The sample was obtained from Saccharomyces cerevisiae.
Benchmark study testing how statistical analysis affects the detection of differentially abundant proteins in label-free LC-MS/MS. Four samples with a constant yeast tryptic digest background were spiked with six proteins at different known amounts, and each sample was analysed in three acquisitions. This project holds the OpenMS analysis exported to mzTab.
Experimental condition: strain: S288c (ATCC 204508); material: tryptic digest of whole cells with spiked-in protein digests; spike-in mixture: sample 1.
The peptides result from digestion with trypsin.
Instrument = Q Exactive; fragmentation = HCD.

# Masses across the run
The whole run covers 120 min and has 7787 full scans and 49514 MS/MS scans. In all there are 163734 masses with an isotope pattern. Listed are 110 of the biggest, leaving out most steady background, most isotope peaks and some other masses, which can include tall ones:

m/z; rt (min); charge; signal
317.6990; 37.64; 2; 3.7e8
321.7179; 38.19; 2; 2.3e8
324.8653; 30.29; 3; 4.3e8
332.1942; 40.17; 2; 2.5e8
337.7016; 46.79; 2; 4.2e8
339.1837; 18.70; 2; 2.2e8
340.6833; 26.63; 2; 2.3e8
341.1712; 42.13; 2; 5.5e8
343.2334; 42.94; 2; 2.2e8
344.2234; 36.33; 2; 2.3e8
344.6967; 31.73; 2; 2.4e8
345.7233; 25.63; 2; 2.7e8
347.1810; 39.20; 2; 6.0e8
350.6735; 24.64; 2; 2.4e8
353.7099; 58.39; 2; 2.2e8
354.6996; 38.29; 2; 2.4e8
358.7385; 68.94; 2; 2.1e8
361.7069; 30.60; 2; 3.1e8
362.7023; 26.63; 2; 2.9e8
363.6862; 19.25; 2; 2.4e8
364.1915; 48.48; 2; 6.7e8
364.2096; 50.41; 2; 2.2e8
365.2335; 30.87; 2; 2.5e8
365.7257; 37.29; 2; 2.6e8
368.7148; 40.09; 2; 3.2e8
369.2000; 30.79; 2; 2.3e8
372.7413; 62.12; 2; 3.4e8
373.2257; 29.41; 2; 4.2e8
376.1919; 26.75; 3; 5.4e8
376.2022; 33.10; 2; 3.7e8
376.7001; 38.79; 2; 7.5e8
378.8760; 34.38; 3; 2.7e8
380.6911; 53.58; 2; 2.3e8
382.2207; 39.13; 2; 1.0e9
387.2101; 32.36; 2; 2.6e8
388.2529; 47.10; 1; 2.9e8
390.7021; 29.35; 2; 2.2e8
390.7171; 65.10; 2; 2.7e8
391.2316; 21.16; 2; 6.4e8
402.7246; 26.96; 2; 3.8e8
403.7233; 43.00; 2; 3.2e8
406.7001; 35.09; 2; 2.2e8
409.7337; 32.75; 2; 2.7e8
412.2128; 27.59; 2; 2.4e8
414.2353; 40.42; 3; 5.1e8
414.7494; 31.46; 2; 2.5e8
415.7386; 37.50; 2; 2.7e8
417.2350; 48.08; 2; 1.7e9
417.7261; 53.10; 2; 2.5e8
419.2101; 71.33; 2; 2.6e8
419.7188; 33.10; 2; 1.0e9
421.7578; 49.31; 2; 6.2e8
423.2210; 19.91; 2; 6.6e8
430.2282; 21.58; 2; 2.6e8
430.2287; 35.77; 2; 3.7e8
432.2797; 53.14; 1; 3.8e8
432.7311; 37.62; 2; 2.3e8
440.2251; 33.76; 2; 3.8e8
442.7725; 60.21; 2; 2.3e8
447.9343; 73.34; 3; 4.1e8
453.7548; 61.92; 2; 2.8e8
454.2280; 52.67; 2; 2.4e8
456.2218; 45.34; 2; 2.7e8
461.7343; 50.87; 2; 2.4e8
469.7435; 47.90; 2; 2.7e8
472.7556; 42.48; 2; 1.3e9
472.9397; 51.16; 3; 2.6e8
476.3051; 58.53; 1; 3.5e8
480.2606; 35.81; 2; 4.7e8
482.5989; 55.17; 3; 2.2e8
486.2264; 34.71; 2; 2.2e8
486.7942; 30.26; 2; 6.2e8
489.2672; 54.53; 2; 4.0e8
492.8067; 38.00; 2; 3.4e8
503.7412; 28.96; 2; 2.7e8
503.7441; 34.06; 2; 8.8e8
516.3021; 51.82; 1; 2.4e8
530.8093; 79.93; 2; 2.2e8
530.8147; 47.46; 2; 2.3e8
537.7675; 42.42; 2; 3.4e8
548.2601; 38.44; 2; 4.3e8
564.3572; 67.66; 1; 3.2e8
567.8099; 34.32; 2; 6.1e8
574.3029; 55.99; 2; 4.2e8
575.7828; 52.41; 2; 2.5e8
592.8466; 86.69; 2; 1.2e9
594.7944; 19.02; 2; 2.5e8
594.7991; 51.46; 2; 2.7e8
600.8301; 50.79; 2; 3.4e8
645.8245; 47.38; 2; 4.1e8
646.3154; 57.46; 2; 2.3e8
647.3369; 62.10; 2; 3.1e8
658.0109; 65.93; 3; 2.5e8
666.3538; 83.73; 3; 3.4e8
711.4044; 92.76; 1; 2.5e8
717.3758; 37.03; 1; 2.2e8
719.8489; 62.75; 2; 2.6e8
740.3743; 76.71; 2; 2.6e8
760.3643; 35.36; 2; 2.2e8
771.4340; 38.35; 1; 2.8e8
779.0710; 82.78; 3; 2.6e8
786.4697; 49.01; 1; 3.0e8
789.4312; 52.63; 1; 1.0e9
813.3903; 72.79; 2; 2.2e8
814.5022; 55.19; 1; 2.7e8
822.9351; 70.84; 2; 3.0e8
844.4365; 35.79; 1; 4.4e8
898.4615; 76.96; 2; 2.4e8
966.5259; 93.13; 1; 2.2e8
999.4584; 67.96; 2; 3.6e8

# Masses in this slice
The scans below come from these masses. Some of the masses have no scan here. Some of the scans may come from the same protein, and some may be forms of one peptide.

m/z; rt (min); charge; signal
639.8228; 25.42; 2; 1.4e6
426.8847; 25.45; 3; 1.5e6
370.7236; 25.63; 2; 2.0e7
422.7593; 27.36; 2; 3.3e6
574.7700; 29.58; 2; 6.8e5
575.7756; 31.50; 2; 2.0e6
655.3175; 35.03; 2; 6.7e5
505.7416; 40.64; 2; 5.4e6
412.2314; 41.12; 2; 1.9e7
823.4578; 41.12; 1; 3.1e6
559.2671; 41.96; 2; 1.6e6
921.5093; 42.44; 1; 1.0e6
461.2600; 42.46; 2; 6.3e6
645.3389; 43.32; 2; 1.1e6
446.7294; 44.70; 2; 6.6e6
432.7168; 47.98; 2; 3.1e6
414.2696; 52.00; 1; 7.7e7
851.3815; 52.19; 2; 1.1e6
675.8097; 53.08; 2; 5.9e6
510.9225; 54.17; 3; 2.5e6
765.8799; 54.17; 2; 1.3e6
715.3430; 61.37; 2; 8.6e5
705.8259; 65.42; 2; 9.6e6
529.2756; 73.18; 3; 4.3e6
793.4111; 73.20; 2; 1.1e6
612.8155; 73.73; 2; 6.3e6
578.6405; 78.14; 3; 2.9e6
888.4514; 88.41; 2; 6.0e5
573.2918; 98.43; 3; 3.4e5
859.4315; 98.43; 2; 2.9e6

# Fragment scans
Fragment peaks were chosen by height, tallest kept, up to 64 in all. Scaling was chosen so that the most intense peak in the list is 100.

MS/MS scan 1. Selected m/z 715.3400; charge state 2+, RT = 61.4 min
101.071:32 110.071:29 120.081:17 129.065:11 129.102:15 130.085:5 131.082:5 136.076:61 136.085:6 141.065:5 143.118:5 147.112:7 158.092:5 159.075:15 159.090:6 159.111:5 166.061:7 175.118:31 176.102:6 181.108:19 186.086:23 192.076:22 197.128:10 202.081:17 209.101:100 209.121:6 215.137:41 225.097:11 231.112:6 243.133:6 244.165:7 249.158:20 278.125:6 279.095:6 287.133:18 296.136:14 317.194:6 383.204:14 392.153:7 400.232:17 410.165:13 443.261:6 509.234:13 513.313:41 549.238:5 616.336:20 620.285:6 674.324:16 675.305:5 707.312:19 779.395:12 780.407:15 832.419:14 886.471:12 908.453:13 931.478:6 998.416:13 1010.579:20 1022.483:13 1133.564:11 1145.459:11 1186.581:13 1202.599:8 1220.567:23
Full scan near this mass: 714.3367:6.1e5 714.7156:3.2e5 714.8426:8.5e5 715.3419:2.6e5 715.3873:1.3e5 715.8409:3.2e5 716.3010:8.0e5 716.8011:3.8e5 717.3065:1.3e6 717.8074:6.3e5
Best candidate: no reliable match

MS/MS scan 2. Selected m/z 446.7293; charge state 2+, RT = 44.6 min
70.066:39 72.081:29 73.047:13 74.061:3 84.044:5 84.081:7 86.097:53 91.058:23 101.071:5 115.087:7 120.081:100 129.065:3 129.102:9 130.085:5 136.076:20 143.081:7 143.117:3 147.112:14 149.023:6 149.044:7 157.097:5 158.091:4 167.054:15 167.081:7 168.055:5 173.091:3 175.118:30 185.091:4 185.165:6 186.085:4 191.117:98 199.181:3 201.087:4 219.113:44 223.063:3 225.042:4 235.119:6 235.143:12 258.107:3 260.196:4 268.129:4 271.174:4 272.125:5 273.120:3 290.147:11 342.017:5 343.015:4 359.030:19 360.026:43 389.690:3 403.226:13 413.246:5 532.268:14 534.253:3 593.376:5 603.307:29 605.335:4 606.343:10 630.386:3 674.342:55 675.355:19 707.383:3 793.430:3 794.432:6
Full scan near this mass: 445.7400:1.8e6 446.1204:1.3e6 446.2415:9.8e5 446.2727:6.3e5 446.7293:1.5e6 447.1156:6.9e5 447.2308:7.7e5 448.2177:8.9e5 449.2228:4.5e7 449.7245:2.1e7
Best candidate: AFAAEIDR - almost certain
From: L-2-aminoadipate reductase (LYS2, P07702)
Interpreted peaks:
175.118: y1 +R
403.226: y3 +ID
532.268: y4 +E
674.342: y6 +AA
219.113: b2 +AF
290.147: b3 +A
603.307: b6 +AEI
158.091: y1-NH3
273.120: y2-NH3
191.117: a2
115.087: AA-CO internal
143.081: AA internal
173.091: AE-CO internal
201.087: AE internal
272.125: AAE internal
84.044: immonium E-H2O
86.097: immonium L/I
120.081: immonium F

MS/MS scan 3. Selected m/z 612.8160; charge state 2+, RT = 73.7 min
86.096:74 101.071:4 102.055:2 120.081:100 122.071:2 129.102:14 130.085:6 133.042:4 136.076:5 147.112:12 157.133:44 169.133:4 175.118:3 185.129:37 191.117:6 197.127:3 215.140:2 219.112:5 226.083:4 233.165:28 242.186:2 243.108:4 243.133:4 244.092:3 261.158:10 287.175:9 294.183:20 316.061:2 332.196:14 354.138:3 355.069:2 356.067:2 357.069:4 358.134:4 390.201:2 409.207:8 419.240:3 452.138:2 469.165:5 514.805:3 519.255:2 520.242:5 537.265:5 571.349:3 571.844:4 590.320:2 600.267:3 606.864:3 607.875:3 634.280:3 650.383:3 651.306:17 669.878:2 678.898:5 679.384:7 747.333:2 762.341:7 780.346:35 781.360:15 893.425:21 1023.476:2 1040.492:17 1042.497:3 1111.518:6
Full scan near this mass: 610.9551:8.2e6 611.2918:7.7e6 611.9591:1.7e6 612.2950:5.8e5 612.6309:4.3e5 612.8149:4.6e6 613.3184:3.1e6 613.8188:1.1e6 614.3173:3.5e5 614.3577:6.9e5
Best candidate: LAFLENQDFK - almost certain
From: L-2-aminoadipate reductase (LYS2, P07702)
Interpreted peaks:
147.112: y1 +K
294.183: y2 +F
409.207: y3 +D
537.265: y4 +Q
651.306: y5 +N
780.346: y6 +E
893.425: y7 +L
1040.492: y8 +F
185.129: b2 +LA
332.196: b3 +F
129.102: y1-H2O
130.085: y1-NH3
519.255: y4-H2O
520.242: y4-NH3
634.280: y5-NH3
762.341: y6-H2O
1023.476: y8-NH3
157.133: a2
191.117: AF-CO internal
215.140: LE-CO internal
219.112: AF internal
226.083: EN-H2O internal
233.165: FL-CO internal
243.108: NQ internal
243.133: LE internal
244.092: EN internal
261.158: FL internal
358.134: NQD internal
390.201: FLE internal
86.096: immonium L/I
101.071: immonium Q
102.055: immonium E
120.081: immonium F

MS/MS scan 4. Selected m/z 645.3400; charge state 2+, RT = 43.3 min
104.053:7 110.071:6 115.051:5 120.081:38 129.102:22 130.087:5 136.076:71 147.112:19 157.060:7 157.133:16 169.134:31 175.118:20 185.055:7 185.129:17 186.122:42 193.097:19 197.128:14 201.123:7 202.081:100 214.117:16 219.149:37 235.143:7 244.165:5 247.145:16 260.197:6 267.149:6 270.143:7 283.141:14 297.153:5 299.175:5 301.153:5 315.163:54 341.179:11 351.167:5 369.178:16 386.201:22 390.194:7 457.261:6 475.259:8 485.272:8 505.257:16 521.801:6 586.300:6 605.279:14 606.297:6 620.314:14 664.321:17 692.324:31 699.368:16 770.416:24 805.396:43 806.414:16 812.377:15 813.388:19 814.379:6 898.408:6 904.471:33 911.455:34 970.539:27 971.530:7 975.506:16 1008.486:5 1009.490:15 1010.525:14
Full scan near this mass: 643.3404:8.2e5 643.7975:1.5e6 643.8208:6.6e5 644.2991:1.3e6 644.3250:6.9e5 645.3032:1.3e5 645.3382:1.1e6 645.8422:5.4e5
Best candidate: SNLAVISSQNEK - almost certain
From: PAN2-PAN3 deadenylation complex catalytic subunit PAN2 (PAN2, P53010)
Interpreted peaks:
147.112: y1 +K
390.194: y3 +NE
605.279: y5 +SQ
692.324: y6 +S
805.396: y7 +I
904.471: y8 +V
975.506: y9 +A
202.081: b2 +SN
315.163: b3 +L
386.201: b4 +A
485.272: b5 +V
129.102: y1-H2O
130.087: y1-NH3
185.055: b2-NH3
297.153: b3-H2O
369.178: b4-NH3

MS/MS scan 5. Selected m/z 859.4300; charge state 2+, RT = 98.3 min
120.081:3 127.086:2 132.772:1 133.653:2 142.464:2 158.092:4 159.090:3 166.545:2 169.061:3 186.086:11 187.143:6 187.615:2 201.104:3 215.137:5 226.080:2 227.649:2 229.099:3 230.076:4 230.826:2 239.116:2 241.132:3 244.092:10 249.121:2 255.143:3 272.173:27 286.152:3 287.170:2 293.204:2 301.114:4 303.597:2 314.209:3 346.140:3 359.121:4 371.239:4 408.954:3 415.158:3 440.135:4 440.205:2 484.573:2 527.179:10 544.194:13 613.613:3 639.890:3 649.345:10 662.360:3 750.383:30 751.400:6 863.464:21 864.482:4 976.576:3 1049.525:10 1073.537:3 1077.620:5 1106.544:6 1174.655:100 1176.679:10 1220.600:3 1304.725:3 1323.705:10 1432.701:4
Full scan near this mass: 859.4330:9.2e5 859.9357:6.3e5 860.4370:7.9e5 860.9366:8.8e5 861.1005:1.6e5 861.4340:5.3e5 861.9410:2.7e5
Best candidate: NADNEPTLITFMVPR - almost certain
From: L-2-aminoadipate reductase (LYS2, P07702)
Interpreted peaks:
272.173: y2 +PR
371.239: y3 +V
649.345: y5 +FM
750.383: y6 +T
863.464: y7 +I
976.576: y8 +L
1077.620: y9 +T
1174.655: y10 +P
186.086: b2 +NA
301.114: b3 +D
415.158: b4 +N
544.194: b5 +E
255.143: y2-NH3
169.061: b2-NH3
527.179: b5-NH3
158.092: a2
187.143: TL-CO internal
215.137: TL internal
226.080: NE-H2O internal
230.076: DN internal
244.092: NE internal
249.121: TF internal
359.121: DNE internal
120.081: immonium F

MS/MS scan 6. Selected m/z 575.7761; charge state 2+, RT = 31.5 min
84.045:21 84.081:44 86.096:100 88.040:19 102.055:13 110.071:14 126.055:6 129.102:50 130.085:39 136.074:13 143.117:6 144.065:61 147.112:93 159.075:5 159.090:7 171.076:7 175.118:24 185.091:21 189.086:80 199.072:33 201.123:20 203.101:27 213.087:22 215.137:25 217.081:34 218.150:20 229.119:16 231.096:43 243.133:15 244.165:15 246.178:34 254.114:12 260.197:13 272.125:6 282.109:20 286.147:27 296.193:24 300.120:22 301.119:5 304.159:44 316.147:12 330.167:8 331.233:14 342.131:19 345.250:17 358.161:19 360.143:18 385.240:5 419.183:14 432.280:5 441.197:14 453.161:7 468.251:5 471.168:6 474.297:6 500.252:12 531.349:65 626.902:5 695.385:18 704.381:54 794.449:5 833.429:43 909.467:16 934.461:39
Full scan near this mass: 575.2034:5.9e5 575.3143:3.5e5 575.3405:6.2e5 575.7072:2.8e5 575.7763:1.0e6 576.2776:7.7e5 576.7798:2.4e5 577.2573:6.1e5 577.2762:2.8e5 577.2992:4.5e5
Best candidate: DTTEETEVVK - almost certain
From: Nucleolar protein 16 (NOP16, P40007)
Interpreted peaks:
147.112: y1 +K
246.178: y2 +V
345.250: y3 +V
474.297: y4 +E
704.381: y6 +ET
833.429: y7 +E
934.461: y8 +T
217.081: b2 +DT
129.102: y1-H2O
130.085: y1-NH3
199.072: b2-H2O
300.120: b3-H2O
88.040: a1
189.086: a2
330.167: TEV internal
84.045: immonium E-H2O
84.081: immonium K-NH3
102.055: immonium E

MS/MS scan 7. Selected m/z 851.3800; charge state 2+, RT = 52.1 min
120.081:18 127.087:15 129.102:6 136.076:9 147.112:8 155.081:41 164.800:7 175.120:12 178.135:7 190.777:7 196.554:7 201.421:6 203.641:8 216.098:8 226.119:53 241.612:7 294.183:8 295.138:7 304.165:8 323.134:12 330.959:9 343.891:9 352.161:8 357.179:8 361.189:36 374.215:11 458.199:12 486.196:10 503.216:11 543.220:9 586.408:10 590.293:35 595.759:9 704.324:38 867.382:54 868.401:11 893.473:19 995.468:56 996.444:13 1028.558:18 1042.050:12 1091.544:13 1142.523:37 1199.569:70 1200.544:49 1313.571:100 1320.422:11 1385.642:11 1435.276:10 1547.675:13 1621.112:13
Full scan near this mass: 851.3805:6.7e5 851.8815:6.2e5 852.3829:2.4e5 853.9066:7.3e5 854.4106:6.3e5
Best candidate: GPAYNGFQYNSEAGAR - almost certain
From: Biotin--protein ligase (BPL1, P48445)
Interpreted peaks:
175.120: y1 +R
374.215: y4 +AGA
590.293: y6 +SE
704.324: y7 +N
867.382: y8 +Y
995.468: y9 +Q
1142.523: y10 +F
1313.571: y12 +NG
1547.675: y14 +AY
155.081: b2 +GP
226.119: b3 +A
503.216: b5 +YN
486.196: b5-NH3
543.220: b6-NH3
127.087: a2
120.081: immonium F
136.076: immonium Y

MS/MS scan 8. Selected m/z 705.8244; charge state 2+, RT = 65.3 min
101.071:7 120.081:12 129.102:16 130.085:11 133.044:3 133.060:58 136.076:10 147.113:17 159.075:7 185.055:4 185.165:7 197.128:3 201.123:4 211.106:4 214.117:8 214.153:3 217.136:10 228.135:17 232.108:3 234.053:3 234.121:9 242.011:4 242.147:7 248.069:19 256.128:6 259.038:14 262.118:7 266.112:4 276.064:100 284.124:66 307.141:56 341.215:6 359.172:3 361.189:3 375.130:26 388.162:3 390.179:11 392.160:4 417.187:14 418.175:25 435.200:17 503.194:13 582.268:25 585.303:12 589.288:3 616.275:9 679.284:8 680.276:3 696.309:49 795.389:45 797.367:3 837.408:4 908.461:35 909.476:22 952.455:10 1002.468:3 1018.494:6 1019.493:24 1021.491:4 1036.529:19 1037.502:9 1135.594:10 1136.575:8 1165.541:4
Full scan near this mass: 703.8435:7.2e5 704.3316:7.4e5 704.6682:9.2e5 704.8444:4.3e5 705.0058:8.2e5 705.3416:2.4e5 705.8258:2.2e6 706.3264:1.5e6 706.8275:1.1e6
Best candidate: DC(+57.02)VQLVNFQC(+57.02)K - almost certain
From: Proliferating cell nuclear antigen (POL30, P15873)
Interpreted peaks:
147.113: y1 +K
307.141: y2 +C(+57.02)
435.200: y3 +Q
582.268: y4 +F
696.309: y5 +N
795.389: y6 +V
908.461: y7 +L
1036.529: y8 +Q
1135.594: y9 +V
276.064: b2 +DC(+57.02)
375.130: b3 +V
503.194: b4 +Q
616.275: b5 +L
129.102: y1-H2O
130.085: y1-NH3
417.187: y3-H2O
418.175: y3-NH3
679.284: y5-NH3
1019.493: y8-NH3
248.069: a2
214.117: VN internal
214.153: QL-CO internal
228.135: VQ internal
234.121: NF-CO internal
242.147: QL internal
262.118: NF internal
341.215: VQL internal
361.189: VNF internal
388.162: C(+57.02)VQ internal
390.179: NFQ internal
101.071: immonium Q
120.081: immonium F
133.044: immonium C(cam)

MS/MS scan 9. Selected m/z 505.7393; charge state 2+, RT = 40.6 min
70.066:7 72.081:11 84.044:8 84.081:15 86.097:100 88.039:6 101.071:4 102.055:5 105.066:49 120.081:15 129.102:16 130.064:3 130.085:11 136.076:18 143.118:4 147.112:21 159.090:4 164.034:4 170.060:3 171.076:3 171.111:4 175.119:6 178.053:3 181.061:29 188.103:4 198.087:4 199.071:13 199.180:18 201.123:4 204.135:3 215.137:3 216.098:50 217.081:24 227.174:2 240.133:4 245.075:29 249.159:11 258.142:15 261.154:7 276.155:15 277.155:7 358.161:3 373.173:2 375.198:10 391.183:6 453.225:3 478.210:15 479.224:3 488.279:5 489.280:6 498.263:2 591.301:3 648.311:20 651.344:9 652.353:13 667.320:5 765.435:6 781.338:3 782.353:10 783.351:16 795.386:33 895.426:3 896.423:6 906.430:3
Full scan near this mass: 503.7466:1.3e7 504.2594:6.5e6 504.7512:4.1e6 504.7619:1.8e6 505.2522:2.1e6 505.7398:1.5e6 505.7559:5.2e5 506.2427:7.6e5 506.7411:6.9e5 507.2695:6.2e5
Best candidate: SQFGLSDEK - highly likely
From: L-2-aminoadipate reductase (LYS2, P07702)
Interpreted peaks:
147.112: y1 +K
276.155: y2 +E
391.183: y3 +D
478.210: y4 +S
591.301: y5 +L
648.311: y6 +G
795.386: y7 +F
216.098: b2 +SQ
129.102: y1-H2O
130.085: y1-NH3
258.142: y2-H2O
373.173: y3-H2O
906.430: y8-NH3
453.225: y8-H2O++
198.087: b2-H2O
199.071: b2-NH3
188.103: a2
143.118: GL-CO internal
171.111: GL internal
201.123: LS internal
217.081: DE-CO internal
245.075: DE internal
84.044: immonium E-H2O
84.081: immonium K-NH3
86.097: immonium L/I
88.039: immonium D
101.071: immonium Q
102.055: immonium E
120.081: immonium F

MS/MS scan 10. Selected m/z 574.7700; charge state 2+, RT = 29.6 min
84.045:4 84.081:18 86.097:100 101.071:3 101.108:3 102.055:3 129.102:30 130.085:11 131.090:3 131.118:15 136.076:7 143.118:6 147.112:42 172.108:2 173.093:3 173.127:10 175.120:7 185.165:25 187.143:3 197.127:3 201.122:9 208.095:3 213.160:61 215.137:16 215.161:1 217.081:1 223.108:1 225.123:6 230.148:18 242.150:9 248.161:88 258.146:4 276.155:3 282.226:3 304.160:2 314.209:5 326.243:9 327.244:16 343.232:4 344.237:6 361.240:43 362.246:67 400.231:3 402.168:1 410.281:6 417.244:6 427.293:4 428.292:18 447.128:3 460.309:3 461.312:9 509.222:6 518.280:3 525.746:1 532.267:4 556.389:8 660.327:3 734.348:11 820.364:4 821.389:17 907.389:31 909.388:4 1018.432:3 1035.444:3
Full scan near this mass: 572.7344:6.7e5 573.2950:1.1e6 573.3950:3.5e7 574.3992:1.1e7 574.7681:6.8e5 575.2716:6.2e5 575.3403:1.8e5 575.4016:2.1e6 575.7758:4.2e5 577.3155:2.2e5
Best candidate: IQSC(+57.02)QDLER - almost certain
From: L-2-aminoadipate reductase (LYS2, P07702)
Interpreted peaks:
175.120: y1 +R
304.160: y2 +E
417.244: y3 +L
532.267: y4 +D
660.327: y5 +Q
820.364: y6 +C(+57.02)
907.389: y7 +S
1035.444: y8 +Q
242.150: b2 +IQ
402.168: y6-NH3++
1018.432: y8-NH3
509.222: y8-H2O++
225.123: b2-NH3
84.045: immonium E-H2O
86.097: immonium L/I
101.071: immonium Q
102.055: immonium E

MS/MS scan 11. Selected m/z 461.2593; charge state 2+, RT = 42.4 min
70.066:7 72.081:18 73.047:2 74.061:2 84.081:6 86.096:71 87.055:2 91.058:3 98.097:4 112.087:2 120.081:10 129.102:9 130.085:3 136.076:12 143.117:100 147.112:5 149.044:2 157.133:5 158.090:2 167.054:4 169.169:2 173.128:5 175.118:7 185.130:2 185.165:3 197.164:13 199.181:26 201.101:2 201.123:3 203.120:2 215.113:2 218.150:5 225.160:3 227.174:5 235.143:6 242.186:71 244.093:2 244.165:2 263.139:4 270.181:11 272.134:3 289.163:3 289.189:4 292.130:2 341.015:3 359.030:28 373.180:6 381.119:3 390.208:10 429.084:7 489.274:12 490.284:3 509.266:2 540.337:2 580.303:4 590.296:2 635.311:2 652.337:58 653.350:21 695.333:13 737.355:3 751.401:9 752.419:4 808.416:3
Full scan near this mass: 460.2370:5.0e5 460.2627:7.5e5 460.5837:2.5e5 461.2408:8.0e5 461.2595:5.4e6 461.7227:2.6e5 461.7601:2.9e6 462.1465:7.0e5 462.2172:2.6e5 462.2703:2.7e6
Best candidate: IVGYGERK - highly likely
From: DNA polymerase IV (POL4, P25615)
Interpreted peaks:
147.112: y1 +K
489.274: y4 +GER
652.337: y5 +Y
808.416: y7 +VG
270.181: b3 +IVG
129.102: y1-H2O
130.085: y1-NH3
635.311: y5-NH3
185.165: a2
242.186: a3
72.081: immonium V
84.081: immonium K-NH3
86.096: immonium L/I
112.087: immonium R-NH3
136.076: immonium Y

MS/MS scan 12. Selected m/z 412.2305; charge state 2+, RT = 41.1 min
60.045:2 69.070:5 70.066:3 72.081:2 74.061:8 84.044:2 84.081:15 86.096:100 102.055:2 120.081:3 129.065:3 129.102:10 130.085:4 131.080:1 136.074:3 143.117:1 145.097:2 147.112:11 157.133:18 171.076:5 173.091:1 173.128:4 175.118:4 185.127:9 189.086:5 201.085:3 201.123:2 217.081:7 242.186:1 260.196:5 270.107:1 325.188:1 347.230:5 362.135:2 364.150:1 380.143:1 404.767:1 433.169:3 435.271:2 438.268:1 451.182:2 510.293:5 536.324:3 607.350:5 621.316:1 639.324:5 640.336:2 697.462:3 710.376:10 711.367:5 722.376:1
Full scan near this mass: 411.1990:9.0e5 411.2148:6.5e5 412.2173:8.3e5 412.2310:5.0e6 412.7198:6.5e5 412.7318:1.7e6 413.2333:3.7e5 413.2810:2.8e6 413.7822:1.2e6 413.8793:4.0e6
Best candidate: IAEYSLK - almost certain
From: Proliferating cell nuclear antigen (POL30, P15873)
Interpreted peaks:
147.112: y1 +K
260.196: y2 +L
347.230: y3 +S
510.293: y4 +Y
639.324: y5 +E
710.376: y6 +A
185.127: b2 +IA
129.102: y1-H2O
130.085: y1-NH3
242.186: y2-H2O
621.316: y5-H2O
157.133: a2
173.091: AE-CO internal
173.128: SL-CO internal
201.085: AE internal
201.123: SL internal
362.135: EYS-H2O internal
364.150: AEY internal
380.143: EYS internal
451.182: AEYS internal
60.045: immonium S
84.044: immonium E-H2O
84.081: immonium K-NH3
86.096: immonium L/I
102.055: immonium E
136.074: immonium Y

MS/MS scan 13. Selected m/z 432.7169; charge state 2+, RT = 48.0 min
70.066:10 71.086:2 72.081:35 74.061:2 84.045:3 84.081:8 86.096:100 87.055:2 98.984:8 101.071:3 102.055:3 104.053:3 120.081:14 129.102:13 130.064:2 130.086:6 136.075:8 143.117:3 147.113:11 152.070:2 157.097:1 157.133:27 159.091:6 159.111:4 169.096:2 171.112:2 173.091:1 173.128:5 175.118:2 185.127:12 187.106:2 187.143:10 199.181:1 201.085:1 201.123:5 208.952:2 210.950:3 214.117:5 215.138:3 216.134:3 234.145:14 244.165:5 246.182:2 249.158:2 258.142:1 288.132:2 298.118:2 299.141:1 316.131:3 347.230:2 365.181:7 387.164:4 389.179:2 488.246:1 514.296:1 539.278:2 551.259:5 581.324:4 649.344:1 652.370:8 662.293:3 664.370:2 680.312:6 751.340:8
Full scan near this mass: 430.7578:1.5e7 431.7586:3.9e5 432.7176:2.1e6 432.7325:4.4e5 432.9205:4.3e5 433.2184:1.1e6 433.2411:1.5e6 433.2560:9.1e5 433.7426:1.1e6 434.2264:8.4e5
Best candidate: LAEWMSK - almost certain
From: L-2-aminoadipate reductase (LYS2, P07702)
Interpreted peaks:
147.113: y1 +K
234.145: y2 +S
365.181: y3 +M
551.259: y4 +W
680.312: y5 +E
751.340: y6 +A
185.127: b2 +LA
129.102: y1-H2O
130.086: y1-NH3
216.134: y2-H2O
662.293: y5-H2O
157.133: a2
173.091: AE-CO internal
201.085: AE internal
387.164: AEW internal
84.045: immonium E-H2O
84.081: immonium K-NH3
86.096: immonium L/I
102.055: immonium E
104.053: immonium M
159.091: immonium W

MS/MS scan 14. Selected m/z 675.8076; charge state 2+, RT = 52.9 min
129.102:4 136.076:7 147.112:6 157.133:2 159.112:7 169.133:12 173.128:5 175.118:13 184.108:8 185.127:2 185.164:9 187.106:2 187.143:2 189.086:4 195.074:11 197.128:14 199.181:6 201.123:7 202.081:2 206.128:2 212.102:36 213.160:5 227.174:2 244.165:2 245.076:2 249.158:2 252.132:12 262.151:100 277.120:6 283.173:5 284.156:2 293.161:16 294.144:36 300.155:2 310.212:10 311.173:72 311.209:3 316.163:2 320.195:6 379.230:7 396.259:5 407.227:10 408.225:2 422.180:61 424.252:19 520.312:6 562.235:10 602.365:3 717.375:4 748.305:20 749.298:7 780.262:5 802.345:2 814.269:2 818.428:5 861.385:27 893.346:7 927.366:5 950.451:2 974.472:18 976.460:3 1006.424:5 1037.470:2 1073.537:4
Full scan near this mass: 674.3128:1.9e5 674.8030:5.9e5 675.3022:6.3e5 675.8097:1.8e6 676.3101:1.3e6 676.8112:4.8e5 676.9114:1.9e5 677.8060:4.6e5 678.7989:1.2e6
Best candidate: unidentified

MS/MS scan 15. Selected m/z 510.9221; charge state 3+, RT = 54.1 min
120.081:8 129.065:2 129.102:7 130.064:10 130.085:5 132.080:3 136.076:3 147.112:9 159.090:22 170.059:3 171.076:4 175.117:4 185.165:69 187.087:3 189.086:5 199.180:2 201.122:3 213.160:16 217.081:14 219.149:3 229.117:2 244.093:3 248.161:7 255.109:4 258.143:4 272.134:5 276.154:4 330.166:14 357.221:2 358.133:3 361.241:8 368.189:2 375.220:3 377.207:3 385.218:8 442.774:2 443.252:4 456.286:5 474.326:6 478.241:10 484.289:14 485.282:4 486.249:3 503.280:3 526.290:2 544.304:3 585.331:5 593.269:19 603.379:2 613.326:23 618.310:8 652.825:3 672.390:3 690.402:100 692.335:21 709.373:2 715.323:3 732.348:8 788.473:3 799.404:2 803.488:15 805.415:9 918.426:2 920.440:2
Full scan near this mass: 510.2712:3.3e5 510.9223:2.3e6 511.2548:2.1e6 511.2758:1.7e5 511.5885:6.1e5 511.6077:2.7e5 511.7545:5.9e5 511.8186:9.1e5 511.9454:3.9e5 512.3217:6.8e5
Best candidate: DRLVEWNDQVEK - almost certain
From: 26S proteasome regulatory subunit RPN9 (RPN9, Q04062)
Interpreted peaks:
147.112: y1 +K
276.154: y2 +E
375.220: y3 +V
503.280: y4 +Q
618.310: y5 +D
732.348: y6 +N
918.426: y7 +W
272.134: b2 +DR
385.218: b3 +L
484.289: b4 +V
613.326: b5 +E
799.404: b6 +W
129.102: y1-H2O
130.085: y1-NH3
258.143: y2-H2O
486.249: y4-NH3
715.323: y6-NH3
255.109: b2-NH3
368.189: b3-NH3
357.221: a3
585.331: a5
358.133: NDQ internal
159.090: immonium W
Likely interfering peptide: TDIVDMATR [z=2] - y1 175.117, b2 217.081, b3 330.166, y4 478.241, y5 593.269, y6 692.335, y7 805.415, y8 920.440

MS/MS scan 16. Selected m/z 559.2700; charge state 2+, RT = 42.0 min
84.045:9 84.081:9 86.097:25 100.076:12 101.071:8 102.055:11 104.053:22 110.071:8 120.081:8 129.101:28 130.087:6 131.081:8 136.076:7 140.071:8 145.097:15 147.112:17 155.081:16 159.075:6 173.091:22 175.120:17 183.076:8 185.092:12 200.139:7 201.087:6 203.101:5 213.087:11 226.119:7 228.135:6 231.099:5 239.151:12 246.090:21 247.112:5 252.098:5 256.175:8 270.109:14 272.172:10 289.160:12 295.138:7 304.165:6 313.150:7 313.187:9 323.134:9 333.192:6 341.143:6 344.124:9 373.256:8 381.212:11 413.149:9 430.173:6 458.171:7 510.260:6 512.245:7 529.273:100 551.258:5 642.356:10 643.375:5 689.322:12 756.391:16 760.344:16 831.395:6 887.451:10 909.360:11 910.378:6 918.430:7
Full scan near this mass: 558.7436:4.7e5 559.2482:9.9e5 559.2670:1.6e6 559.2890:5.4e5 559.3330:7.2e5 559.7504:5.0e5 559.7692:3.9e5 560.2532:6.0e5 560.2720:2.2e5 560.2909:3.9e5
Best candidate: ETMNIPQER - almost certain
From: Ubiquitin carboxyl-terminal hydrolase 15 (UBP15, P50101)
Interpreted peaks:
175.120: y1 +R
304.165: y2 +E
529.273: y4 +PQ
642.356: y5 +I
756.391: y6 +N
887.451: y7 +M
231.099: b2 +ET
512.245: y4-NH3
213.087: b2-H2O
344.124: b3-H2O
458.171: b4-H2O
102.055: a1
203.101: a2
84.045: immonium E-H2O
86.097: immonium L/I
101.071: immonium Q
104.053: immonium M

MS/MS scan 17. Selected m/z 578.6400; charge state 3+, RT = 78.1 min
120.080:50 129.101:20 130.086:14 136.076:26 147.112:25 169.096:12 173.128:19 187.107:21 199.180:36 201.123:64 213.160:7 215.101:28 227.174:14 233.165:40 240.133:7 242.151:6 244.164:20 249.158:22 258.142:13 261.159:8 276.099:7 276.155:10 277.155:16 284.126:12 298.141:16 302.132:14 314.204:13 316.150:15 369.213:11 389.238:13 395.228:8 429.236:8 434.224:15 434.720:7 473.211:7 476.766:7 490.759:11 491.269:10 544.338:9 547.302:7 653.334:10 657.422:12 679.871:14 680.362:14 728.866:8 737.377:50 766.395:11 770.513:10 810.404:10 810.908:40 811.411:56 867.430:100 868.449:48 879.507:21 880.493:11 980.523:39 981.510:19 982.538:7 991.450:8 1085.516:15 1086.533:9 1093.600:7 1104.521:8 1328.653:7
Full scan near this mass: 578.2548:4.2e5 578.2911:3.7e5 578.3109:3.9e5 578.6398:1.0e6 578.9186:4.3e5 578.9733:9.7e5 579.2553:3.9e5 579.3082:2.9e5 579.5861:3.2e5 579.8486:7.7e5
Best candidate: LFDNTERDILQLEK - almost certain
From: Uncharacterized oxidoreductase YNL181W (PBR1, P53878)
Interpreted peaks:
147.112: y1 +K
276.155: y2 +E
389.238: y3 +L
679.871: y11++
737.377: y12++ +D
810.908: y13++ +F
261.159: b2 +LF
991.450: b8
1104.521: b9 +I
129.101: y1-H2O
130.086: y1-NH3
258.142: y2-H2O
728.866: y12-NH3++
473.211: b4-NH3
1086.533: b9-H2O
1328.653: b11-NH3
233.165: a2
120.080: immonium F
811.411: y13++ 13C

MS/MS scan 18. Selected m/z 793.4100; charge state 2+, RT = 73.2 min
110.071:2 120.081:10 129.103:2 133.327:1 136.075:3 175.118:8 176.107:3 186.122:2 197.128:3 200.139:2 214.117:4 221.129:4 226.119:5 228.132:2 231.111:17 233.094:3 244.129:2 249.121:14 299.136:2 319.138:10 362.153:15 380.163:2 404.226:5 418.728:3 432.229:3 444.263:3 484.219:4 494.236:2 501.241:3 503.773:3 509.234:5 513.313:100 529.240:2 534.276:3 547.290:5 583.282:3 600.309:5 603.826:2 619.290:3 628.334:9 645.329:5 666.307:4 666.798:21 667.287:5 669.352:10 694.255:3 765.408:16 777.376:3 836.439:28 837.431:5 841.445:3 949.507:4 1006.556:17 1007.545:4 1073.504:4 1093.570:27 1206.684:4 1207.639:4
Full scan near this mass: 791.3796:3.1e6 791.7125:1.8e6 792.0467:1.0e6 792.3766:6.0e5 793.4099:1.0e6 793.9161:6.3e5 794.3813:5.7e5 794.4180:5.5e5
Best candidate: FTMLSGIAHDPIQR - almost certain
From: L-2-aminoadipate reductase (LYS2, P07702)
Interpreted peaks:
175.118: y1 +R
513.313: y4 +PIQ
628.334: y5 +D
765.408: y6 +H
836.439: y7 +A
418.728: y7++
949.507: y8 +I
1006.556: y9 +G
503.773: y9++
1093.570: y10 +S
547.290: y10++
603.826: y11++ +L
669.352: y12++ +M
249.121: b2 +FT
380.163: b3 +M
1073.504: b10
231.111: b2-H2O
362.153: b3-H2O
619.290: b6-H2O
221.129: a2
233.094: TM internal
110.071: immonium H
120.081: immonium F

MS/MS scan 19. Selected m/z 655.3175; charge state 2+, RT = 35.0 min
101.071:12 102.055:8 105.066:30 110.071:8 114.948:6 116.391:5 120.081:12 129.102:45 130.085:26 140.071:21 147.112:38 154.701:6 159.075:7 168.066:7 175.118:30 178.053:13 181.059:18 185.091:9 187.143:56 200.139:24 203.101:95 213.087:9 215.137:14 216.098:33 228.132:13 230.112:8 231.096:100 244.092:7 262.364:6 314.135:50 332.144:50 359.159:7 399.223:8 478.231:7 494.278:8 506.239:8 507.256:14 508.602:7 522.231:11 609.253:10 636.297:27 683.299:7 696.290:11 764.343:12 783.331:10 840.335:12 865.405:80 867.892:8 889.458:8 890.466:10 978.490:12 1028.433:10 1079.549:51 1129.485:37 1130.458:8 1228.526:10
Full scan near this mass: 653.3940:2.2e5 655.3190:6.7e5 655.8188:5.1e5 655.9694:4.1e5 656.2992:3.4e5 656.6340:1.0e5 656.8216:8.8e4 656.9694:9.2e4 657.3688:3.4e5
Best candidate: TETITQEC(+57.02)TVK - almost certain
From: PAN2-PAN3 deadenylation complex catalytic subunit PAN2 (PAN2, P53010)
Interpreted peaks:
147.112: y1 +K
507.256: y4 +C(+57.02)TV
636.297: y5 +E
865.405: y7 +TQ
978.490: y8 +I
1079.549: y9 +T
231.096: b2 +TE
332.144: b3 +T
129.102: y1-H2O
130.085: y1-NH3
213.087: b2-H2O
314.135: b3-H2O
203.101: a2
187.143: TI-CO internal
215.137: TI internal
230.112: TQ internal
101.071: immonium Q
102.055: immonium E

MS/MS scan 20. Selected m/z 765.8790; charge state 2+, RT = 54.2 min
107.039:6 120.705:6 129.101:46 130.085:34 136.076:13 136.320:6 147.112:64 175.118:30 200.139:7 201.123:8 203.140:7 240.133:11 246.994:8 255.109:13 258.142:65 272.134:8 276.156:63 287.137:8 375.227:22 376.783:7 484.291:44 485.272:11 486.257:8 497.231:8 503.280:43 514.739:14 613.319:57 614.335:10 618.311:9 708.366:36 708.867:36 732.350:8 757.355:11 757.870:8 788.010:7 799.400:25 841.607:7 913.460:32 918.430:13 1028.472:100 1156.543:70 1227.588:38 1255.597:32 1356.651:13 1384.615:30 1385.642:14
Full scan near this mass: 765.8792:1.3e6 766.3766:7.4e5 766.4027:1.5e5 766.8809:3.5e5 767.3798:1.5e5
The same neutral mass as scan 15, at another charge and at about the same time. Shared peaks include that scan's b6, y1, y2, y3, y4, y5, y6 and y7.
Best candidate: DRLVEWNDQVEK - almost certain
From: 26S proteasome regulatory subunit RPN9 (RPN9, Q04062)
Interpreted peaks:
147.112: y1 +K
276.156: y2 +E
375.227: y3 +V
503.280: y4 +Q
618.311: y5 +D
732.350: y6 +N
918.430: y7 +W
708.366: y11++
272.134: b2 +DR
484.291: b4 +LV
613.319: b5 +E
799.400: b6 +W
913.460: b7 +N
1028.472: b8 +D
514.739: b8++
1156.543: b9 +Q
1255.597: b10 +V
129.101: y1-H2O
130.085: y1-NH3
258.142: y2-H2O
485.272: y4-H2O
486.257: y4-NH3
255.109: b2-NH3
757.355: precursor-NH3++
708.867: y11++ 13C

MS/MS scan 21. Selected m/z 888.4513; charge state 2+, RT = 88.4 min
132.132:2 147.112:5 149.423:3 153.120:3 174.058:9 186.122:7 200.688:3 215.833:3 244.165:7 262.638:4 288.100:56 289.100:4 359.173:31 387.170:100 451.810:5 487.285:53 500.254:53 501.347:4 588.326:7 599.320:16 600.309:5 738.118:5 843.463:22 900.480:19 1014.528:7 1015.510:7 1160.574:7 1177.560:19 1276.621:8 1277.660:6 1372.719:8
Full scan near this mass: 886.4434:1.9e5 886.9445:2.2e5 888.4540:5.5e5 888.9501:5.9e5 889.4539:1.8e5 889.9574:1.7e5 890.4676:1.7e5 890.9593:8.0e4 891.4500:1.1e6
Best candidate: (+42.01)-MNVLVYNGPGTTPGSVK - almost certain
From: Biotin--protein ligase (BPL1, P48445)
Interpreted peaks:
147.112: y1 +K
487.285: y5
588.326: y6 +T
843.463: y9 +PGT
900.480: y10 +G
1014.528: y11 +N
174.058: b1 +(+42.01)-M
288.100: b2 +N
387.170: b3 +V
500.254: b4 +L
599.320: b5 +V
1160.574: y12-NH3
1372.719: y14-NH3
359.173: a3

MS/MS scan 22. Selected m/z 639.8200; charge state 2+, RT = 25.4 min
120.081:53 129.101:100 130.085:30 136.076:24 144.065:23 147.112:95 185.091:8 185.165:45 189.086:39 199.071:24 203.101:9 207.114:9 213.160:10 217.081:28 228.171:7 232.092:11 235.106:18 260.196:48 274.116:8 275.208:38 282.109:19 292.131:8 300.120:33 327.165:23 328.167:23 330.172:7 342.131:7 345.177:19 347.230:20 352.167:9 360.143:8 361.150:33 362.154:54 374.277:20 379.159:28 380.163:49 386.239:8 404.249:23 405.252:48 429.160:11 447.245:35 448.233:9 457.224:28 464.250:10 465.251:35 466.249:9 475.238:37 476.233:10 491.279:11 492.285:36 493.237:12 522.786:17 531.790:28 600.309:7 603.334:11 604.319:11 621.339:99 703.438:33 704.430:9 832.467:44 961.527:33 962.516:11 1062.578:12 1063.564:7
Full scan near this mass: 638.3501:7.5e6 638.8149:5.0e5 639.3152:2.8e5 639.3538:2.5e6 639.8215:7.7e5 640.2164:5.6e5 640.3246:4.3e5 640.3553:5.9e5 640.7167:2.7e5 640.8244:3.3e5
Against scan 6, the neutral mass is about 128.09 Da heavier. The peaks in common include that scan's b2 and y1. Moved by the same mass: scan 6's y6 to 832.467 (y7 here), y7 to 961.527 (y8 here).
Best candidate: DTTEETEVVKK - highly likely
From: Nucleolar protein 16 (NOP16, P40007)
Interpreted peaks:
147.112: y1 +K
275.208: y2 +K
374.277: y3 +V
703.438: y6 +TEV
832.467: y7 +E
961.527: y8 +E
1062.578: y9 +T
531.790: y9++
217.081: b2 +DT
129.101: y1-H2O
130.085: y1-NH3
522.786: y9-H2O++
199.071: b2-H2O
300.120: b3-H2O
429.160: b4-H2O
189.086: a2
342.131: TEE-H2O internal
360.143: TEE internal

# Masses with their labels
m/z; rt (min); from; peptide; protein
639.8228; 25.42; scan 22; DTTEETEVVKK; NOP16
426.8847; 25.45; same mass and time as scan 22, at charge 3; DTTEETEVVKK; NOP16
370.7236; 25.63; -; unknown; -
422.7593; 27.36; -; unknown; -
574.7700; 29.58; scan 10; IQSC(+57.02)QDLER; LYS2
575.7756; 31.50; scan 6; DTTEETEVVK; NOP16
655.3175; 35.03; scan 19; TETITQEC(+57.02)TVK; PAN2
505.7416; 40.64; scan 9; SQFGLSDEK; LYS2
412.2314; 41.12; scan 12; IAEYSLK; POL30
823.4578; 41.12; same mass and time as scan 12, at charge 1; IAEYSLK; POL30
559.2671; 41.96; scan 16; ETMNIPQER; UBP15
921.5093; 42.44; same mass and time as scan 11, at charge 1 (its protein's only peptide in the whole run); IVGYGERK; POL4 (rests on one peptide)
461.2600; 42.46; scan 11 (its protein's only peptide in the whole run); IVGYGERK; POL4 (rests on one peptide)
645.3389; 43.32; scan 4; SNLAVISSQNEK; PAN2
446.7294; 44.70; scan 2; AFAAEIDR; LYS2
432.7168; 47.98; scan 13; LAEWMSK; LYS2
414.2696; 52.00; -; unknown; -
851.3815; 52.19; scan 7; GPAYNGFQYNSEAGAR; BPL1
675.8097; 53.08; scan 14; unknown; -
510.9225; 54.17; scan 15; DRLVEWNDQVEK; RPN9
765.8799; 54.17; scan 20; DRLVEWNDQVEK; RPN9
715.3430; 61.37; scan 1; unknown; -
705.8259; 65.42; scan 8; DC(+57.02)VQLVNFQC(+57.02)K; POL30
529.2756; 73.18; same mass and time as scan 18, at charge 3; FTMLSGIAHDPIQR; LYS2
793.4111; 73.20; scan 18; FTMLSGIAHDPIQR; LYS2
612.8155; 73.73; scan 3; LAFLENQDFK; LYS2
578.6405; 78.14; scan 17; LFDNTERDILQLEK; PBR1
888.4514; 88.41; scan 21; (+42.01)-MNVLVYNGPGTTPGSVK; BPL1
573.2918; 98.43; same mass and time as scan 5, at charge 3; NADNEPTLITFMVPR; LYS2
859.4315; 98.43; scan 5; NADNEPTLITFMVPR; LYS2

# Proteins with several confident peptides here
- Scans 2, 3, 5, 9, 10, 13 and 18: 7 peptides of L-2-aminoadipate reductase (LYS2, P07702). These scans cover residues 125-133, 140-149, 457-470, 496-502, 734-748, 911-918 and 1046-1054 of its 1392 residues.
- Scans 4 and 19: 2 peptides of PAN2-PAN3 deadenylation complex catalytic subunit PAN2 (PAN2, P53010). These scans cover residues 409-420 and 719-729 of its 1115 residues.
- Scans 6 and 22: 2 peptides of Nucleolar protein 16 (NOP16, P40007). These scans cover residues 151-161 of its 231 residues.
- Scans 7 and 21: 2 peptides of Biotin--protein ligase (BPL1, P48445). These scans cover residues 1-17 and 125-140 of its 690 residues.
- Scans 8 and 12: 2 peptides of Proliferating cell nuclear antigen (POL30, P15873). These scans cover residues 21-31 and 111-117 of its 258 residues.